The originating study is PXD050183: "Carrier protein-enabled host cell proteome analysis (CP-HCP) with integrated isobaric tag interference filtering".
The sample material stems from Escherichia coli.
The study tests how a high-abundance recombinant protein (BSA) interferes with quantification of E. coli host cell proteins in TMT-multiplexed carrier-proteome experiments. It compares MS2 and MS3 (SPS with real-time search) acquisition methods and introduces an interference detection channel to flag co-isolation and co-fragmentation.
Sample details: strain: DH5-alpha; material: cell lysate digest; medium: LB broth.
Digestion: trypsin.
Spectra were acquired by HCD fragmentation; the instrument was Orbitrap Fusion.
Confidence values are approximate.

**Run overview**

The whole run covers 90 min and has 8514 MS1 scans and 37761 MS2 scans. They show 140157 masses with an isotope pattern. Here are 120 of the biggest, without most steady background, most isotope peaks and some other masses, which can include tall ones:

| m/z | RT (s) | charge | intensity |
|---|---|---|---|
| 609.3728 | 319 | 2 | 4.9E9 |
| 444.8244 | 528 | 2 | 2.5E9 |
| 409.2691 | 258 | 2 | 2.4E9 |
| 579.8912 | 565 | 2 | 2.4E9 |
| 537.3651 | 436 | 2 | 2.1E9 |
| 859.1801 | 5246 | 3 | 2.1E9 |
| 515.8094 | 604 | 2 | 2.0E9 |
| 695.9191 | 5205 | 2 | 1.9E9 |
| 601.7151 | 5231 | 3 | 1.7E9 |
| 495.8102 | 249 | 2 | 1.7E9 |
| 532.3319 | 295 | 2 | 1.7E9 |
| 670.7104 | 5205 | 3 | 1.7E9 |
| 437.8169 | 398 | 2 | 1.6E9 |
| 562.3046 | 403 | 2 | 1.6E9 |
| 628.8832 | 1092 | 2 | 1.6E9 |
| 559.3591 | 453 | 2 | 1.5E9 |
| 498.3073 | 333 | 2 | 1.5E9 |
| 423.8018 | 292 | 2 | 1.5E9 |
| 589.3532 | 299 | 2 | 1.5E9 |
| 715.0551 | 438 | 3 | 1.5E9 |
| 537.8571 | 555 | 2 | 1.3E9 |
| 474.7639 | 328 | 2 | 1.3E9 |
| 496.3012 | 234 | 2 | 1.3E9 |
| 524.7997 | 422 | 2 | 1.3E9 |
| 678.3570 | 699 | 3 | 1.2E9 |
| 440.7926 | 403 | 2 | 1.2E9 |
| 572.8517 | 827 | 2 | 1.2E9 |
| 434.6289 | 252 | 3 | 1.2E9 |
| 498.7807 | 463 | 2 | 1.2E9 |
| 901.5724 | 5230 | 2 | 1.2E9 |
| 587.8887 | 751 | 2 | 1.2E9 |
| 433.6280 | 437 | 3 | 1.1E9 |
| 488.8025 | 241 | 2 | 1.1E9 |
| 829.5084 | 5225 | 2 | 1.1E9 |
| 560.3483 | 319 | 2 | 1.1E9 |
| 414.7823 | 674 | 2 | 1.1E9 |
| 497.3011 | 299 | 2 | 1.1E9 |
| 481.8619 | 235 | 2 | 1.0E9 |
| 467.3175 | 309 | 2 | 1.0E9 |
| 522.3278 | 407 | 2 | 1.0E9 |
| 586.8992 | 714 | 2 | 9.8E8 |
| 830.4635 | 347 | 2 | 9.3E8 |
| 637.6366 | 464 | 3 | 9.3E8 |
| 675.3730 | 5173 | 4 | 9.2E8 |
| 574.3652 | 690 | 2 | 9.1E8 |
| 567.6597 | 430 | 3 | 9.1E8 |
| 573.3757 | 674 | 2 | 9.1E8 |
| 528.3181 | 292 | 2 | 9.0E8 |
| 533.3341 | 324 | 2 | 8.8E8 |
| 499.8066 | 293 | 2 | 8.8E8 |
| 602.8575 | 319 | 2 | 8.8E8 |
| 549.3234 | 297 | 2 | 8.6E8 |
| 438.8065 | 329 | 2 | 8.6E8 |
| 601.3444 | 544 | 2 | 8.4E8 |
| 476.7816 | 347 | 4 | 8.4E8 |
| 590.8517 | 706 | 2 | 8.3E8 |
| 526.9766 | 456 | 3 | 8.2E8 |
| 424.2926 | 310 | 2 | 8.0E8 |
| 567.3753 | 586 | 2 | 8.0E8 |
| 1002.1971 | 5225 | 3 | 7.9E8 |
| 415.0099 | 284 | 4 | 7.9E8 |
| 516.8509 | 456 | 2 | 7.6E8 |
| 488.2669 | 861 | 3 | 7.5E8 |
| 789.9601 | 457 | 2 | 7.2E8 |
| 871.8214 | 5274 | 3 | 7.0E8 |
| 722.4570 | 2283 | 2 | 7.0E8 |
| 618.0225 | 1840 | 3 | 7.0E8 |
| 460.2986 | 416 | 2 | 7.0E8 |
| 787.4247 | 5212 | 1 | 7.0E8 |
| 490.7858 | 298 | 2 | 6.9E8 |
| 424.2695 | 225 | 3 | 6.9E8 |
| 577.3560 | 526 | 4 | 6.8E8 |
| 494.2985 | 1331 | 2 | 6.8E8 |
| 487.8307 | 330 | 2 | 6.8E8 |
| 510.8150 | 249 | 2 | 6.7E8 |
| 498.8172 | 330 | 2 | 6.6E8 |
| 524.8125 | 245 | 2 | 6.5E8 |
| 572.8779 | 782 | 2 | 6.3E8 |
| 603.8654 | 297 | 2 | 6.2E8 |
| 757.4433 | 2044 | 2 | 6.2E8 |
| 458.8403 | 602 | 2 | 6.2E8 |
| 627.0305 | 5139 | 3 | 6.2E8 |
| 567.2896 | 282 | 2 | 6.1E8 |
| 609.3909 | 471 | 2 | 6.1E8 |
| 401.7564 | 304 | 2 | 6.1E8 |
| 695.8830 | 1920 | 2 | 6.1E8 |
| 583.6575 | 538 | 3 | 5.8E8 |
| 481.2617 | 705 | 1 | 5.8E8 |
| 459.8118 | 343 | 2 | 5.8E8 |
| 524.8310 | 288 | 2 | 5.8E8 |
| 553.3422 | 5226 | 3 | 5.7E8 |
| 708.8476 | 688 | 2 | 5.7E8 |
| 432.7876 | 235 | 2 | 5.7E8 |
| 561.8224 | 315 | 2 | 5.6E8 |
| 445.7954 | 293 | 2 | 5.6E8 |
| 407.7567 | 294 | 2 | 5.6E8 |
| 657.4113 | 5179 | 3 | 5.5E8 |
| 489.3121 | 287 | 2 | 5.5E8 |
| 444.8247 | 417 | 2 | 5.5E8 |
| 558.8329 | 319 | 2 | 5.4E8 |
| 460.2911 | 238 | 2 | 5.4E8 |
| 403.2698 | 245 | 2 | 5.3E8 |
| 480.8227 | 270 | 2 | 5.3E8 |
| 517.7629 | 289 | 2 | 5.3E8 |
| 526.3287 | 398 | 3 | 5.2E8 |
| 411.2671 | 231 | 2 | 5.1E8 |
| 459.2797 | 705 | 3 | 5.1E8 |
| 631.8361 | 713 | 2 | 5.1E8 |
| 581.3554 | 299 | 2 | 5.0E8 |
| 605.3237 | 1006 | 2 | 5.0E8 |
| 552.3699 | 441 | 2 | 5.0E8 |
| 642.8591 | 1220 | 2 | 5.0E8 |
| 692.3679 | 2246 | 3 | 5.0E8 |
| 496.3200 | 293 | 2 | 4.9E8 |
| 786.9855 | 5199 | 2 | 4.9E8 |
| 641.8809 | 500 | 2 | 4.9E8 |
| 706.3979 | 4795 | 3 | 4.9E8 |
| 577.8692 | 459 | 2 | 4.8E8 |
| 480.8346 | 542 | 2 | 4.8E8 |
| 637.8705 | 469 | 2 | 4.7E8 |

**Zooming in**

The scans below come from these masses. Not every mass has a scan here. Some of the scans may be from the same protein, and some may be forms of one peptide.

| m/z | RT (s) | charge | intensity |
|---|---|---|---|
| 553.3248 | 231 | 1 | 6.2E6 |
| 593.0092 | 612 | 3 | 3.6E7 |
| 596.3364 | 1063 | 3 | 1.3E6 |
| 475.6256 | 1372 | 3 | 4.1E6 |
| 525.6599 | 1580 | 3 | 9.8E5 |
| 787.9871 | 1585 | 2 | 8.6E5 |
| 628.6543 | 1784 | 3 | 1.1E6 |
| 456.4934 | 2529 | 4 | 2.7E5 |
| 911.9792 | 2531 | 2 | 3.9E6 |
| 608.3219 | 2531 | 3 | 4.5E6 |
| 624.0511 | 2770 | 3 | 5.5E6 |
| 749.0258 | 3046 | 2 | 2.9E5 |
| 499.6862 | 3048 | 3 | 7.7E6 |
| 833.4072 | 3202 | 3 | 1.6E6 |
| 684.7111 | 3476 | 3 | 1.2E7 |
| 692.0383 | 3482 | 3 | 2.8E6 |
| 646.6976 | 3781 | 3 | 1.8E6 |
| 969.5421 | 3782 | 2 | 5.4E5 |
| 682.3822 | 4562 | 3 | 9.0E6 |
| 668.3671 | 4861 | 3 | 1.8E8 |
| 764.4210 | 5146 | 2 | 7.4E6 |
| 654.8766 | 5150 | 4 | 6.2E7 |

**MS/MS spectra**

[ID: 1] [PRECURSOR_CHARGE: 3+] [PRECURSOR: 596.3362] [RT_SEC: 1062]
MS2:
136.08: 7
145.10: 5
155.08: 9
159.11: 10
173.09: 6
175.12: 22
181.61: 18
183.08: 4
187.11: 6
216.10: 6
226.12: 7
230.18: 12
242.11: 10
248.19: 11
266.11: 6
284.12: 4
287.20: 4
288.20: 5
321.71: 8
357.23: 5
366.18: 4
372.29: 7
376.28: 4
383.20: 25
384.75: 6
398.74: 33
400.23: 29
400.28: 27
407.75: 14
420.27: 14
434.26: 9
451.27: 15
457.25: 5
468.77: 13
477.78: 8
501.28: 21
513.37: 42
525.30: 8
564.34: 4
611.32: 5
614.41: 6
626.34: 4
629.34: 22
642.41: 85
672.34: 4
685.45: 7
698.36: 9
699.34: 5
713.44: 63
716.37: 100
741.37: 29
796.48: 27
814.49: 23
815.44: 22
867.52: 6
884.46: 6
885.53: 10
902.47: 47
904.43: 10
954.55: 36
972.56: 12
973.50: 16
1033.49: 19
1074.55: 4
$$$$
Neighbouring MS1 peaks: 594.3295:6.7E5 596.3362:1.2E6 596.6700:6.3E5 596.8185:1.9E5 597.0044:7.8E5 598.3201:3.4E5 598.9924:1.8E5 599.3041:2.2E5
Assignment: [TMT6plex]-GILEATASVSQTPQR (high, 99%)
Protein: AsmA family protein YicH (yicH, P31433)
Fragment matches: 716.37 y6 | 642.41 b4 | 713.44 b5 | 902.47 y8 | 513.37 b3 | 954.55 b8-H2O | 400.23 y3 | 400.28 b2 | 796.48 b6-H2O | 383.20 y3-NH3 | 814.49 b6 | 175.12 y1 | 815.44 y7 | 629.34 y5 | 501.28 y4 | 973.50 y9 | 972.56 b8 | 159.11 int(SV-CO) | 885.53 b7 | 698.36 y6-H2O | 155.08 int(AT-H2O) | 372.29 a2 | 226.12 int(PQ) | 884.46 y8-H2O | 216.10 int(SQ) | 187.11 int(SV) | 867.52 b7-H2O | 173.09 int(AT) | 145.10 int(AT-CO) | 699.34 y6-NH3 | 611.32 y5-H2O | 287.20 b1 | 1074.55 y10

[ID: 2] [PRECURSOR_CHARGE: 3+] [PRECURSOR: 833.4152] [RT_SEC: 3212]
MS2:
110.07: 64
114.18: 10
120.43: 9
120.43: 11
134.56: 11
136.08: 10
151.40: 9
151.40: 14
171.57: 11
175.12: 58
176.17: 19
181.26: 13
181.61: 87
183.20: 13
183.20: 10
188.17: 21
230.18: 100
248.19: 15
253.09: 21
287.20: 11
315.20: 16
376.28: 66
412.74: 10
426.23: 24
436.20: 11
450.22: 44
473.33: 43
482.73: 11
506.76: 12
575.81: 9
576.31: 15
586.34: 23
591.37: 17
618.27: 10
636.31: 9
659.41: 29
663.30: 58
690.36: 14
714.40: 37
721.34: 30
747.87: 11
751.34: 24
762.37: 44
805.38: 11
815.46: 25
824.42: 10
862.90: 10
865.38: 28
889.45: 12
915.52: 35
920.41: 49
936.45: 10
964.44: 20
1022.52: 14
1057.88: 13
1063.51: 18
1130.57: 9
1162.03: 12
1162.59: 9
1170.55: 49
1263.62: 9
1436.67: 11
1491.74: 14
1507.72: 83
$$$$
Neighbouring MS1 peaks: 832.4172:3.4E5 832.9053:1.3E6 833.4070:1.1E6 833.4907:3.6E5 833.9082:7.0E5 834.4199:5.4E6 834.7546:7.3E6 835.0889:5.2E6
Assignment: [TMT6plex]-DFNDK[TMT6plex]WDDDDDWPK[TMT6plex] (high, 99%)
Protein: UPF0370 protein YpfN (ypfN, Q8X490)
Fragment matches: 376.28 y1 | 920.41 b11²⁺ | 473.33 y2 | 721.34 b4 | 659.41 y3 | 690.36 b7²⁺ | 805.38 b9²⁺ | 747.87 b8²⁺ | 862.90 b10²⁺

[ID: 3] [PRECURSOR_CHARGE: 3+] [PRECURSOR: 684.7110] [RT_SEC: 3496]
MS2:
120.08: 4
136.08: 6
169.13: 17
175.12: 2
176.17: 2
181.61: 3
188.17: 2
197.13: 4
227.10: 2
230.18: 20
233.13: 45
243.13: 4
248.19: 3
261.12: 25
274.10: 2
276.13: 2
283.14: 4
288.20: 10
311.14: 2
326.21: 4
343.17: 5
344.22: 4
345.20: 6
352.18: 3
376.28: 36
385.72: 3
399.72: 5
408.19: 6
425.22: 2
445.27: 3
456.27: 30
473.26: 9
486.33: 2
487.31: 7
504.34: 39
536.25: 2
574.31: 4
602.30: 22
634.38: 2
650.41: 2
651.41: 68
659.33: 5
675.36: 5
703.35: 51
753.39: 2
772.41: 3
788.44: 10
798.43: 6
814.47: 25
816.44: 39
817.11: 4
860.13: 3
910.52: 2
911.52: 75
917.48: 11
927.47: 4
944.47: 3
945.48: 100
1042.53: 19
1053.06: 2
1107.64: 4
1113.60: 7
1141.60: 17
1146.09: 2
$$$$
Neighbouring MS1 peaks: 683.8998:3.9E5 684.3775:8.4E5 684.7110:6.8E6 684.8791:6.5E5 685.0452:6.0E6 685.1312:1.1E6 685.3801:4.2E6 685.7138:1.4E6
Assignment: [TMT6plex]-NEETLEPVPYFQK[TMT6plex] (high, 99%)
Protein: Uracil phosphoribosyltransferase (upp, P0A8F2)
Fragment matches: 945.48 b6 | 911.52 y5 | 651.41 y3 | 703.35 b4 | 233.13 int(PY-CO) | 816.44 b5 | 504.34 y2 | 376.28 y1 | 456.27 y5²⁺ | 814.47 y4 | 261.12 int(PY) | 602.30 b3 | 1042.53 b7 | 1141.60 b8 | 169.13 int(PV-CO) | 917.48 a6 | 788.44 a5 | 473.26 b2 | 487.31 y2-NH3 | 1113.60 a8 | 798.43 b5-H2O | 136.08 imm. Y | 408.19 int(PYF) | 675.36 a4 | 120.08 imm. F | 1107.64 y7 | 344.22 b1 | 283.14 int(YF-CO) | 574.31 a3 | 243.13 int(LE) | 326.21 y3²⁺ | 927.47 b6-H2O | 197.13 int(PV) | 445.27 a2 | 486.33 y2-H2O | 536.25 int(PYFQ) | 276.13 int(FQ) | 311.14 int(YF) | 634.38 y3-NH3 | 227.10 int(EP)

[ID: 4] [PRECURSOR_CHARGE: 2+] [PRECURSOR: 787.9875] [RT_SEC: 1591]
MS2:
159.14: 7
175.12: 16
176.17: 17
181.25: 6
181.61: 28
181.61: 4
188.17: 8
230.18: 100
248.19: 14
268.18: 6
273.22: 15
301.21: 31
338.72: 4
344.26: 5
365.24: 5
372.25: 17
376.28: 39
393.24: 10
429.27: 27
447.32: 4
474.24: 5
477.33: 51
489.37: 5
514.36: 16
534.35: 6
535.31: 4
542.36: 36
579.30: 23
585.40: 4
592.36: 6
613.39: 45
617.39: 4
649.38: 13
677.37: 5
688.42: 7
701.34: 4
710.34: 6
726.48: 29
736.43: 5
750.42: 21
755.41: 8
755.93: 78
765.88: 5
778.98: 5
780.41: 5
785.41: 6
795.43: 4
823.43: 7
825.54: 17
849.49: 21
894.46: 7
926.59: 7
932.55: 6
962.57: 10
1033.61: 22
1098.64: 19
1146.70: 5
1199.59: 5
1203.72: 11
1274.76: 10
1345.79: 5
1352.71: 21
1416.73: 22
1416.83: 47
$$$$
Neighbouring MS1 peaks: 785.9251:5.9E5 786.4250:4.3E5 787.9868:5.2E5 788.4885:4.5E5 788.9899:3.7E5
Assignment: [TMT6plex]-AAGIAIVTGDTK[TMT6plex] (high, 99%)
Protein: Carbamoyl dehydratase HypE (hypE, P24193)
Fragment matches: 477.33 y2 | 613.39 b5 | 376.28 y1 | 542.36 b4 | 301.21 b1 | 726.48 b6 | 429.27 b3 | 1033.61 y8 | 750.42 y5 | 849.49 y6 | 1098.64 b10 | 825.54 b7 | 372.25 b2 | 514.36 a4 | 273.22 a1 | 649.38 y4 | 1203.72 y10 | 962.57 y7 | 1274.76 y11 | 926.59 b8 | 592.36 y3 | 778.98 precursor-H2O²⁺ | 1146.70 y9 | 344.26 a2 | 585.40 a5

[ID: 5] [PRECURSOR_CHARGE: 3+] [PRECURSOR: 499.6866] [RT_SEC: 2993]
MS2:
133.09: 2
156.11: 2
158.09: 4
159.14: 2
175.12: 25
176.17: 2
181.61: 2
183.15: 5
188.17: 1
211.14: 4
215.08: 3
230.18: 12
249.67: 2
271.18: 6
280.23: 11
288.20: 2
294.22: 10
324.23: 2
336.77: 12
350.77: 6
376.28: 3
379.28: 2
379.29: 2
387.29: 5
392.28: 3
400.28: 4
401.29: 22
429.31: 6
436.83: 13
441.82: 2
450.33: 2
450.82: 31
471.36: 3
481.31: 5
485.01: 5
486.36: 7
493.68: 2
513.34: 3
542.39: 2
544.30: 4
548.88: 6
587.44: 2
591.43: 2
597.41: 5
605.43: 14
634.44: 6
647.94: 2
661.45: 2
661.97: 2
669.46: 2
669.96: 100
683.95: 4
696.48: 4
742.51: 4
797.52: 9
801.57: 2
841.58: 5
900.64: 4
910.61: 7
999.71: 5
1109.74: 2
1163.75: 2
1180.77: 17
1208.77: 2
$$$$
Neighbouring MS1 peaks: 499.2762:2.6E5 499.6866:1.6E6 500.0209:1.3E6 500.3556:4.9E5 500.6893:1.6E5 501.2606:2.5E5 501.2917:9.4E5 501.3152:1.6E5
Assignment: [TMT6plex]-K[TMT6plex]ITVVPILR (high, 99%)
Protein: Uracil phosphoribosyltransferase (upp, P0A8F2)
Fragment matches: 450.82 b4²⁺ | 175.12 y1 | 401.29 y3 | 605.43 b7²⁺ | 294.22 b1²⁺ | 797.52 y7 | 910.61 y8 | 548.88 b6²⁺ | 350.77 b2²⁺ | 271.18 y2-NH3 | 481.31 y4-NH3 | 597.41 y5 | 999.71 b5 | 696.48 y6 | 900.64 b4 | 158.09 y1-NH3 | 392.28 b3-H2O²⁺ | 324.23 int(PIL) | 493.68 precursor-H2O³⁺ | 249.67 y4²⁺ | 441.82 b4-H2O²⁺ | 587.44 b1 | 288.20 y2 | 801.57 b3 | 661.97 b8²⁺

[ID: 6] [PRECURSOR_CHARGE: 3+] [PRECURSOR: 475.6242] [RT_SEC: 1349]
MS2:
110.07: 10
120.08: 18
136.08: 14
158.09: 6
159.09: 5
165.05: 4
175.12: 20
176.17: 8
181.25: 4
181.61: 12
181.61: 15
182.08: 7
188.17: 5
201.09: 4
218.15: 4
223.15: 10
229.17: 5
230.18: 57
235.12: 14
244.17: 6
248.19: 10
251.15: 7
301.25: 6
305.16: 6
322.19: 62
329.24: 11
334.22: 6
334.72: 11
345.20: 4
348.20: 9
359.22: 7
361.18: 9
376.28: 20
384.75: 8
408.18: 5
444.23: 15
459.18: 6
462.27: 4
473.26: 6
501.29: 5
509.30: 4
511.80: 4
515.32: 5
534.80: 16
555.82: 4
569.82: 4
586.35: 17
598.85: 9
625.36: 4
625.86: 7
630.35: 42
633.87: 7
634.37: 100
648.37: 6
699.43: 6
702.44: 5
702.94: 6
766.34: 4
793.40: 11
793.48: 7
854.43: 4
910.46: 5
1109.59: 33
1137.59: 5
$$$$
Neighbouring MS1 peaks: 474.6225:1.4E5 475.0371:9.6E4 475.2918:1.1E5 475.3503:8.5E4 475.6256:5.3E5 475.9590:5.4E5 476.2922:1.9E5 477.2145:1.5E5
Assignment: no peptide assigned

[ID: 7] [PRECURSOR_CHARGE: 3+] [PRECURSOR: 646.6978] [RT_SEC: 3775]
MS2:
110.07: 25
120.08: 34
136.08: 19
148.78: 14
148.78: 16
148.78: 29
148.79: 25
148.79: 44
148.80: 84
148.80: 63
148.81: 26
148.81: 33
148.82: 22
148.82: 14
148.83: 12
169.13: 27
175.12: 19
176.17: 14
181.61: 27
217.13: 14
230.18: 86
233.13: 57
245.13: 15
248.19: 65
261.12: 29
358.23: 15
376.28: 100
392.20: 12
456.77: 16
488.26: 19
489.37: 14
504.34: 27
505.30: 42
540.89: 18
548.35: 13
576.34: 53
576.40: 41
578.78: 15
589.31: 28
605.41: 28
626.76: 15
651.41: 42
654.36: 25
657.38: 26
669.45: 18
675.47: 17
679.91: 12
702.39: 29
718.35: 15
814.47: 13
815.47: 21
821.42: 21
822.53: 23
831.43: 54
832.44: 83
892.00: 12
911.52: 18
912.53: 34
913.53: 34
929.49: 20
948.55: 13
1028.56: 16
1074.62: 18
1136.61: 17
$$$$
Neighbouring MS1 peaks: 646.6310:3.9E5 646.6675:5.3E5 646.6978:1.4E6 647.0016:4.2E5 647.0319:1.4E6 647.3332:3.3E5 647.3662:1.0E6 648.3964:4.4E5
Relative to scan 3, the neutral mass is about 114.04 Da lighter. The peaks in common include scan 3's y1, y2, y3, y4 and y5. Moved by the same mass: that scan's b3 to 488.26 (b2 here), b4 to 589.31 (b3 here), b5 to 702.39 (b4 here), b6 to 831.43 (b5 here).
Assignment: [TMT6plex]-EETLEPVPYFQK[TMT6plex] (high, 99%)
Protein: Uracil phosphoribosyltransferase (upp, P0A8F2)
Fragment matches: 376.28 y1 | 831.43 b5 | 651.41 y3 | 120.08 imm. F | 702.39 b4 | 589.31 b3 | 504.34 y2 | 136.08 imm. Y | 488.26 b2 | 911.52 y5 | 814.47 y4

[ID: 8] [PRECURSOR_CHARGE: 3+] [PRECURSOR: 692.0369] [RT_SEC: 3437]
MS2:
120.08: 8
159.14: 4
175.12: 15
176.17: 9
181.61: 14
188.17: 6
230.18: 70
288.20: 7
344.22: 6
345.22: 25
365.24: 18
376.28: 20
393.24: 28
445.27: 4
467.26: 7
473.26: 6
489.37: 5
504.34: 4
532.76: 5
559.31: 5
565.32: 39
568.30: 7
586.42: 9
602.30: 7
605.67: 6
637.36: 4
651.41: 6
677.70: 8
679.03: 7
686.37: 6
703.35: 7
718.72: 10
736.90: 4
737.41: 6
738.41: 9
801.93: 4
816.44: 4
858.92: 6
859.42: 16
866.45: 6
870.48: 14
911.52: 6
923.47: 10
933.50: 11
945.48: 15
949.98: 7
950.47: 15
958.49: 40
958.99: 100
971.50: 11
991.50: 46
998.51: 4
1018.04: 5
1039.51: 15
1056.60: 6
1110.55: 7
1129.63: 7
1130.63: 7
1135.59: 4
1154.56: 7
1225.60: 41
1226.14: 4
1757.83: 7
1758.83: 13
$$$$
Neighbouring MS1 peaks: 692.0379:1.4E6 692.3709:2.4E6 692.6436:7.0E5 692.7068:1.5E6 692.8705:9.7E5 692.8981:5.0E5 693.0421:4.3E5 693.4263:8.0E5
Assignment: no peptide assigned

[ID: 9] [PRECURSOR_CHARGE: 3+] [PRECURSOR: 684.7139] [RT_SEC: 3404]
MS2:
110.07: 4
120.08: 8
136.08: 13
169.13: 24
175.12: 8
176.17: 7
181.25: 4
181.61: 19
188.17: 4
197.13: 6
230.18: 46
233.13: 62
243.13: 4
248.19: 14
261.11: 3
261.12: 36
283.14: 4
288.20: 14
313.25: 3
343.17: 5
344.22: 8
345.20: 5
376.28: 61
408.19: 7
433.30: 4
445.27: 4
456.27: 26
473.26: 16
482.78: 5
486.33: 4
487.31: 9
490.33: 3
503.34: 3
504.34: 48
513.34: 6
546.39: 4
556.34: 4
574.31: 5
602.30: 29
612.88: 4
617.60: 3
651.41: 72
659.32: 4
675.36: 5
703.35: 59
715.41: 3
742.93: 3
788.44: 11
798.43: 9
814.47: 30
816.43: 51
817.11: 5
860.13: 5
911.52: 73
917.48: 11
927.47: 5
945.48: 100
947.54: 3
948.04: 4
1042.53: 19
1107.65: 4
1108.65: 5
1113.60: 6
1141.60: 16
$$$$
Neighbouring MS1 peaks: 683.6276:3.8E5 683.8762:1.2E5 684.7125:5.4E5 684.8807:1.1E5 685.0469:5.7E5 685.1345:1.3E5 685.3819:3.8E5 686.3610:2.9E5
The same precursor as scan 3, but 2 min earlier. Shared peaks include that scan's b8, y1, y2, y3, y4, y5, y5²⁺ and y7.
Assignment: [TMT6plex]-NEETLEPVPYFQK[TMT6plex] (high, 99%)
Protein: Uracil phosphoribosyltransferase (upp, P0A8F2)
Fragment matches: 945.48 b6 | 911.52 y5 | 651.41 y3 | 233.13 int(PY-CO) | 376.28 y1 | 703.35 b4 | 816.43 b5 | 504.34 y2 | 261.12 int(PY) | 814.47 y4 | 602.30 b3 | 456.27 y5²⁺ | 169.13 int(PV-CO) | 1042.53 b7 | 473.26 b2 | 1141.60 b8 | 136.08 imm. Y | 917.48 a6 | 788.44 a5 | 487.31 y2-NH3 | 798.43 b5-H2O | 120.08 imm. F | 344.22 b1 | 1113.60 a8 | 197.13 int(PV) | 574.31 a3 | 927.47 b6-H2O | 675.36 a4 | 1108.65 y7 M+1 | 243.13 int(LE) | 445.27 a2 | 486.33 y2-H2O | 1107.65 y7

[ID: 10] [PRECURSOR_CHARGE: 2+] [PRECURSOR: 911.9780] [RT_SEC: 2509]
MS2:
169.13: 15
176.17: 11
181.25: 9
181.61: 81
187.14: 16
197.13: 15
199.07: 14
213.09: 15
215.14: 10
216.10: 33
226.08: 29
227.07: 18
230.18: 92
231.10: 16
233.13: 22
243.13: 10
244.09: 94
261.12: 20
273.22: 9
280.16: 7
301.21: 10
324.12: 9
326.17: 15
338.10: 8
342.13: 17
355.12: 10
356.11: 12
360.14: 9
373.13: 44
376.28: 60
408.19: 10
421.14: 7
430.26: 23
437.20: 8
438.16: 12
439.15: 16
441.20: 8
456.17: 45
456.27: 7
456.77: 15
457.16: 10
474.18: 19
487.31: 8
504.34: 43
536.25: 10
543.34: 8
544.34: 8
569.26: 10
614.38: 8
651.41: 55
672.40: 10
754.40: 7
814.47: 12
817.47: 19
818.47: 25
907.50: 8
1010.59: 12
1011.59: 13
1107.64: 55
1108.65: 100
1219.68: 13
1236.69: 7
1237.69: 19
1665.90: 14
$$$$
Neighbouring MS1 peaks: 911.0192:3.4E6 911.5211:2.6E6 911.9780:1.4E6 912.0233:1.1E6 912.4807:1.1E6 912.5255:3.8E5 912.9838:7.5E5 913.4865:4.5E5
Against scan 3, the neutral mass is about 229.17 Da lighter. Recurring here: that scan's y1, y2, y3, y4 and y7. Shifted by that mass: that scan's b2 to 244.09, b3 to 373.13, b4 to 474.18.
Assignment: NEETLEPVPYFQK[TMT6plex] (high, 99%)
Protein: Uracil phosphoribosyltransferase (upp, P0A8F2)
Fragment matches: 244.09 b2 | 376.28 y1 | 651.41 y3 | 1107.64 y7 | 456.17 b4-H2O | 373.13 b3 | 504.34 y2 | 216.10 a2 | 226.08 b2-H2O | 233.13 int(PY-CO) | 261.12 int(PY) | 474.18 b4 | 227.07 b2-NH3 | 342.13 int(EET-H2O) | 187.14 int(TL-CO) | 231.10 int(ET) | 169.13 int(PV-CO) | 197.13 int(PV) | 326.17 int(EPV) | 213.09 int(ET-H2O) | 1011.59 y6 M+1 | 356.11 b3-NH3 | 1010.59 y6 | 814.47 y4 | 355.12 b3-H2O | 536.25 int(PYFQ) | 569.26 b5-H2O | 215.14 int(TL) | 243.13 int(LE) | 408.19 int(PYF) | 457.16 b4-NH3 | 360.14 int(EET) | 487.31 y2-NH3 | 1236.69 y8

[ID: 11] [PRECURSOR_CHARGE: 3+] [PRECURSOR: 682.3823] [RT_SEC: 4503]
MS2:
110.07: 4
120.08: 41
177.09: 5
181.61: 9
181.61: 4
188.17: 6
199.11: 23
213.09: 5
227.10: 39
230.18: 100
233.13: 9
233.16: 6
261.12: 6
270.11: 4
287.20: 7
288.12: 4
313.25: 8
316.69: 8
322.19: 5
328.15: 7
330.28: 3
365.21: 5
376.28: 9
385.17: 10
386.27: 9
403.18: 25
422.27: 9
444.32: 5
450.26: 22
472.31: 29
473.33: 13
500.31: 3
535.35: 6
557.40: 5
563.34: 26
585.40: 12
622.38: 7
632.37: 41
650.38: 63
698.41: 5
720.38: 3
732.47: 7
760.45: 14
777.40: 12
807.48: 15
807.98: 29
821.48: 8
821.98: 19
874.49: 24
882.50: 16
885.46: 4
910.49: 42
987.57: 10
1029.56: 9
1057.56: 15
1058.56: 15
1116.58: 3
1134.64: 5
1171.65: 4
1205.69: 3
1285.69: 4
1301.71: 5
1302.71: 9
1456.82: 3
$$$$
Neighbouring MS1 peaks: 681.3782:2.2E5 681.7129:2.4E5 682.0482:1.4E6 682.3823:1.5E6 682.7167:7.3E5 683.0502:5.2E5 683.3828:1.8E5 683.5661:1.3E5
Assignment: [TMT6plex]-IDFDGPLEVDQNPK[TMT6plex] (fairly high, 90%)
Protein: UPF0283 membrane protein YcjF (ycjF, P0A8R7)
Fragment matches: 120.08 imm. F | 1058.56 y7 | 473.33 y2 | 777.40 b5 | 376.28 y1 | 698.41 y4-NH3 | 1171.65 y8 | 720.38 b4 | 1116.58 b8

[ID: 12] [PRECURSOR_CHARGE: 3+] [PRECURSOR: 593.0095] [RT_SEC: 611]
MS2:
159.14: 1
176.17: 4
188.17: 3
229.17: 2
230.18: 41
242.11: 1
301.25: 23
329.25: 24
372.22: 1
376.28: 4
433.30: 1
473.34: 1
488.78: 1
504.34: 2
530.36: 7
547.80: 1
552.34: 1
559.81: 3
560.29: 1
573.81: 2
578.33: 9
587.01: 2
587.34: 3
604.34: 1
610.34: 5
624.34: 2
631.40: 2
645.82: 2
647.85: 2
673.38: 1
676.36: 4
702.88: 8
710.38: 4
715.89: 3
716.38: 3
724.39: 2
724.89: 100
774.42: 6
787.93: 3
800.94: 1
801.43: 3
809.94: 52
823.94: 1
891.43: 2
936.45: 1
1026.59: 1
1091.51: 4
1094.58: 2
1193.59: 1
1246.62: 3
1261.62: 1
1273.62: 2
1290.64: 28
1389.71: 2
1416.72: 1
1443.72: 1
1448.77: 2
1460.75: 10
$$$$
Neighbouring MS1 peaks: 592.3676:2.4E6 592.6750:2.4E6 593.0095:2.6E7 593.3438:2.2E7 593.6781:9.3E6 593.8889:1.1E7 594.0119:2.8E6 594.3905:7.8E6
Assignment: no confident match

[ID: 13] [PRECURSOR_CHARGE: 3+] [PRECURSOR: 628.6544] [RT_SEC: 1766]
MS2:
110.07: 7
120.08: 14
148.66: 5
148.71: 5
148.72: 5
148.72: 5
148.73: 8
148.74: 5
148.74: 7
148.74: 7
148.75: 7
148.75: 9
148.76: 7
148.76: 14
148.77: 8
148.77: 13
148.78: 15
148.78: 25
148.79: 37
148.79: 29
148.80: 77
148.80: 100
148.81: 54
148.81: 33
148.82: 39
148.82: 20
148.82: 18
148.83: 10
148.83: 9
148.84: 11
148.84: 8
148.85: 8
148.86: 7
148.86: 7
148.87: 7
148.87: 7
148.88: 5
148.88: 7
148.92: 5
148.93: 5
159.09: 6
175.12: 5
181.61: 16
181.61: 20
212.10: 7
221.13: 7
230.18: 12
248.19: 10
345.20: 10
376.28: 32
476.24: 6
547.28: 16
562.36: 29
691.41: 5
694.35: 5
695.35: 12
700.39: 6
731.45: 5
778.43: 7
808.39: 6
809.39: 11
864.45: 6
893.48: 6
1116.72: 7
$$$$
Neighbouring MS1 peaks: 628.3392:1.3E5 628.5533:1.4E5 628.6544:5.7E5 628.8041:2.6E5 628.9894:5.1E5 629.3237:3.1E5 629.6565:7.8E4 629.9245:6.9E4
Assignment: [TMT6plex]-DMAFNSPNSEWK[TMT6plex] (fairly high, 90%)
Protein: AsmA family protein YicH (yicH, P31433)
Fragment matches: 376.28 y1 | 562.36 y2 | 547.28 b3 | 120.08 imm. F | 345.20 b1 | 778.43 y4 | 476.24 b2 | 808.39 b5 | 159.09 imm. W | 691.41 y3 | 694.35 b4

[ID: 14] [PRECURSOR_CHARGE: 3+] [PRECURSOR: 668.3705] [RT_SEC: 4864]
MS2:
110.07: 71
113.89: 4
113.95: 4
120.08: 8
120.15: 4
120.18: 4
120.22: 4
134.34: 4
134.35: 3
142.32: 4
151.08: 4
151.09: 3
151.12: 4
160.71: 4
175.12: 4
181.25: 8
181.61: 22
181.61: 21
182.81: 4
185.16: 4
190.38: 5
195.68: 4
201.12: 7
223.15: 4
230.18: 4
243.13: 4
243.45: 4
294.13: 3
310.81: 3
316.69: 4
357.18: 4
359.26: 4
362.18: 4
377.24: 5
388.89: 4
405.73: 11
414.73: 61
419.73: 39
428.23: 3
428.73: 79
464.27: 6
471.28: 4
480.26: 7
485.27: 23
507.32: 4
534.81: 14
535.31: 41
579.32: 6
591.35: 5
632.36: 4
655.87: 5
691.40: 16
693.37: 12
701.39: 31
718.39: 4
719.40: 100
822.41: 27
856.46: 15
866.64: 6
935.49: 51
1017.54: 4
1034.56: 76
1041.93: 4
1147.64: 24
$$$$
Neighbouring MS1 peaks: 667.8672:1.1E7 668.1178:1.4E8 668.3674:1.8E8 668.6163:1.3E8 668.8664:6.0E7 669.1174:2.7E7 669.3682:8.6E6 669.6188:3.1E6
Assignment: [TMT6plex]-FSAPSHIVLENVTFGR (high, 99%)
Protein: AsmA family protein YicH (yicH, P31433)
Fragment matches: 719.40 b5 | 428.73 b6²⁺ | 1034.56 y9 | 110.07 imm. H | 935.49 y8 | 535.31 b3 | 419.73 b6-H2O²⁺ | 701.39 b5-H2O | 822.41 y7 | 1147.64 y10 | 485.27 b7²⁺ | 691.40 a5 | 856.46 b6 | 534.81 b8²⁺ | 693.37 y6 | 120.08 imm. F | 480.26 y4 | 201.12 int(VT) | 464.27 b2 | 579.32 y5 | 377.24 b1 | 591.35 b9²⁺ | 655.87 b10²⁺ | 362.18 y3-NH3 | 632.36 b4 | 1017.54 y9-NH3 | 175.12 y1 | 357.18 int(LEN) | 243.13 int(LE) | 507.32 a3

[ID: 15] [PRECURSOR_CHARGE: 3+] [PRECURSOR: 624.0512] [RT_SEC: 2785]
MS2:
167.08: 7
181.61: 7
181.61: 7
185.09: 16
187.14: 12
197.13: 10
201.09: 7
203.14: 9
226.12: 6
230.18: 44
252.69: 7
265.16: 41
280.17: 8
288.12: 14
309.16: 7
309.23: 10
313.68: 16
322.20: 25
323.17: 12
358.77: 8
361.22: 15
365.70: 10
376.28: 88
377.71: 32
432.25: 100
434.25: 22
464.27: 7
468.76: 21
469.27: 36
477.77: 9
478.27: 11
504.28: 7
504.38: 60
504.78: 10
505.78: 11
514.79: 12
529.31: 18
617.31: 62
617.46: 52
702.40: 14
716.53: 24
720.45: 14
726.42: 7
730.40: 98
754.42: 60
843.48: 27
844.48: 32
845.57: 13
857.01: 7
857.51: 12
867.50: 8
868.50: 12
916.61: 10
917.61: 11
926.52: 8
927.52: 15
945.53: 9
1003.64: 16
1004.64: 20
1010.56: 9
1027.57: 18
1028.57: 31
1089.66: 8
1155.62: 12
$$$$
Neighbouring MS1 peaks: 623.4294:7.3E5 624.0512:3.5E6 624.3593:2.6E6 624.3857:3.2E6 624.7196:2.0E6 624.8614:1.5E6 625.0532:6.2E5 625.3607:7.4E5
Assignment: unknown

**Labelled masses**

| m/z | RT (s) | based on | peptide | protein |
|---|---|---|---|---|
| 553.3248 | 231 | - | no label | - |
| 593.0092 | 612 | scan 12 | no label | - |
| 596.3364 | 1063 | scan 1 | [TMT6plex]-GILEATASVSQTPQR | yicH |
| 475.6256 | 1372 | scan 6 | no label | - |
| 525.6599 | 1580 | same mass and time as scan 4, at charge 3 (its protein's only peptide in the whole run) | [TMT6plex]-AAGIAIVTGDTK[TMT6plex] | hypE (rests on one peptide) |
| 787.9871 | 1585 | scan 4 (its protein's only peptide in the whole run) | [TMT6plex]-AAGIAIVTGDTK[TMT6plex] | hypE (rests on one peptide) |
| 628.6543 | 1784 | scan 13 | [TMT6plex]-DMAFNSPNSEWK[TMT6plex] | yicH |
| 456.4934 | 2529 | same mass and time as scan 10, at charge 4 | NEETLEPVPYFQK[TMT6plex] | upp |
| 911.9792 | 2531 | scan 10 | NEETLEPVPYFQK[TMT6plex] | upp |
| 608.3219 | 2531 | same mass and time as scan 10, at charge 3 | NEETLEPVPYFQK[TMT6plex] | upp |
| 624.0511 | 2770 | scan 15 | no label | - |
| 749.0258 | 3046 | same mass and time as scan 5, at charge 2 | [TMT6plex]-K[TMT6plex]ITVVPILR | upp |
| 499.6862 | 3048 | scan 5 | [TMT6plex]-K[TMT6plex]ITVVPILR | upp |
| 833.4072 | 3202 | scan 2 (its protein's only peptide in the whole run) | [TMT6plex]-DFNDK[TMT6plex]WDDDDDWPK[TMT6plex] | ypfN (rests on one peptide) |
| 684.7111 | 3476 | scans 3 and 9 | [TMT6plex]-NEETLEPVPYFQK[TMT6plex] | upp |
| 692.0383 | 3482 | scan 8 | no label | - |
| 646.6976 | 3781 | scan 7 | [TMT6plex]-EETLEPVPYFQK[TMT6plex] | upp |
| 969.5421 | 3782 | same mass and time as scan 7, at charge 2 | [TMT6plex]-EETLEPVPYFQK[TMT6plex] | upp |
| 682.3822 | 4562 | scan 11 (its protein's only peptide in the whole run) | [TMT6plex]-IDFDGPLEVDQNPK[TMT6plex] | ycjF (rests on one peptide) |
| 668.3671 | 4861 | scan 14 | [TMT6plex]-FSAPSHIVLENVTFGR | yicH |
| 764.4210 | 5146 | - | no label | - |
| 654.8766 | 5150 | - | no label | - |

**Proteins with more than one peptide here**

- Scans 1, 13 and 14: 3 peptides of AsmA family protein YicH (yicH, P31433). These scans cover residues 56-71, 128-139 and 470-484 of its 569 residues.
- Scans 3, 5, 7, 9 and 10: 3 peptides of Uracil phosphoribosyltransferase (upp, P0A8F2). These scans cover residues 70-78 and 104-116 of its 208 residues.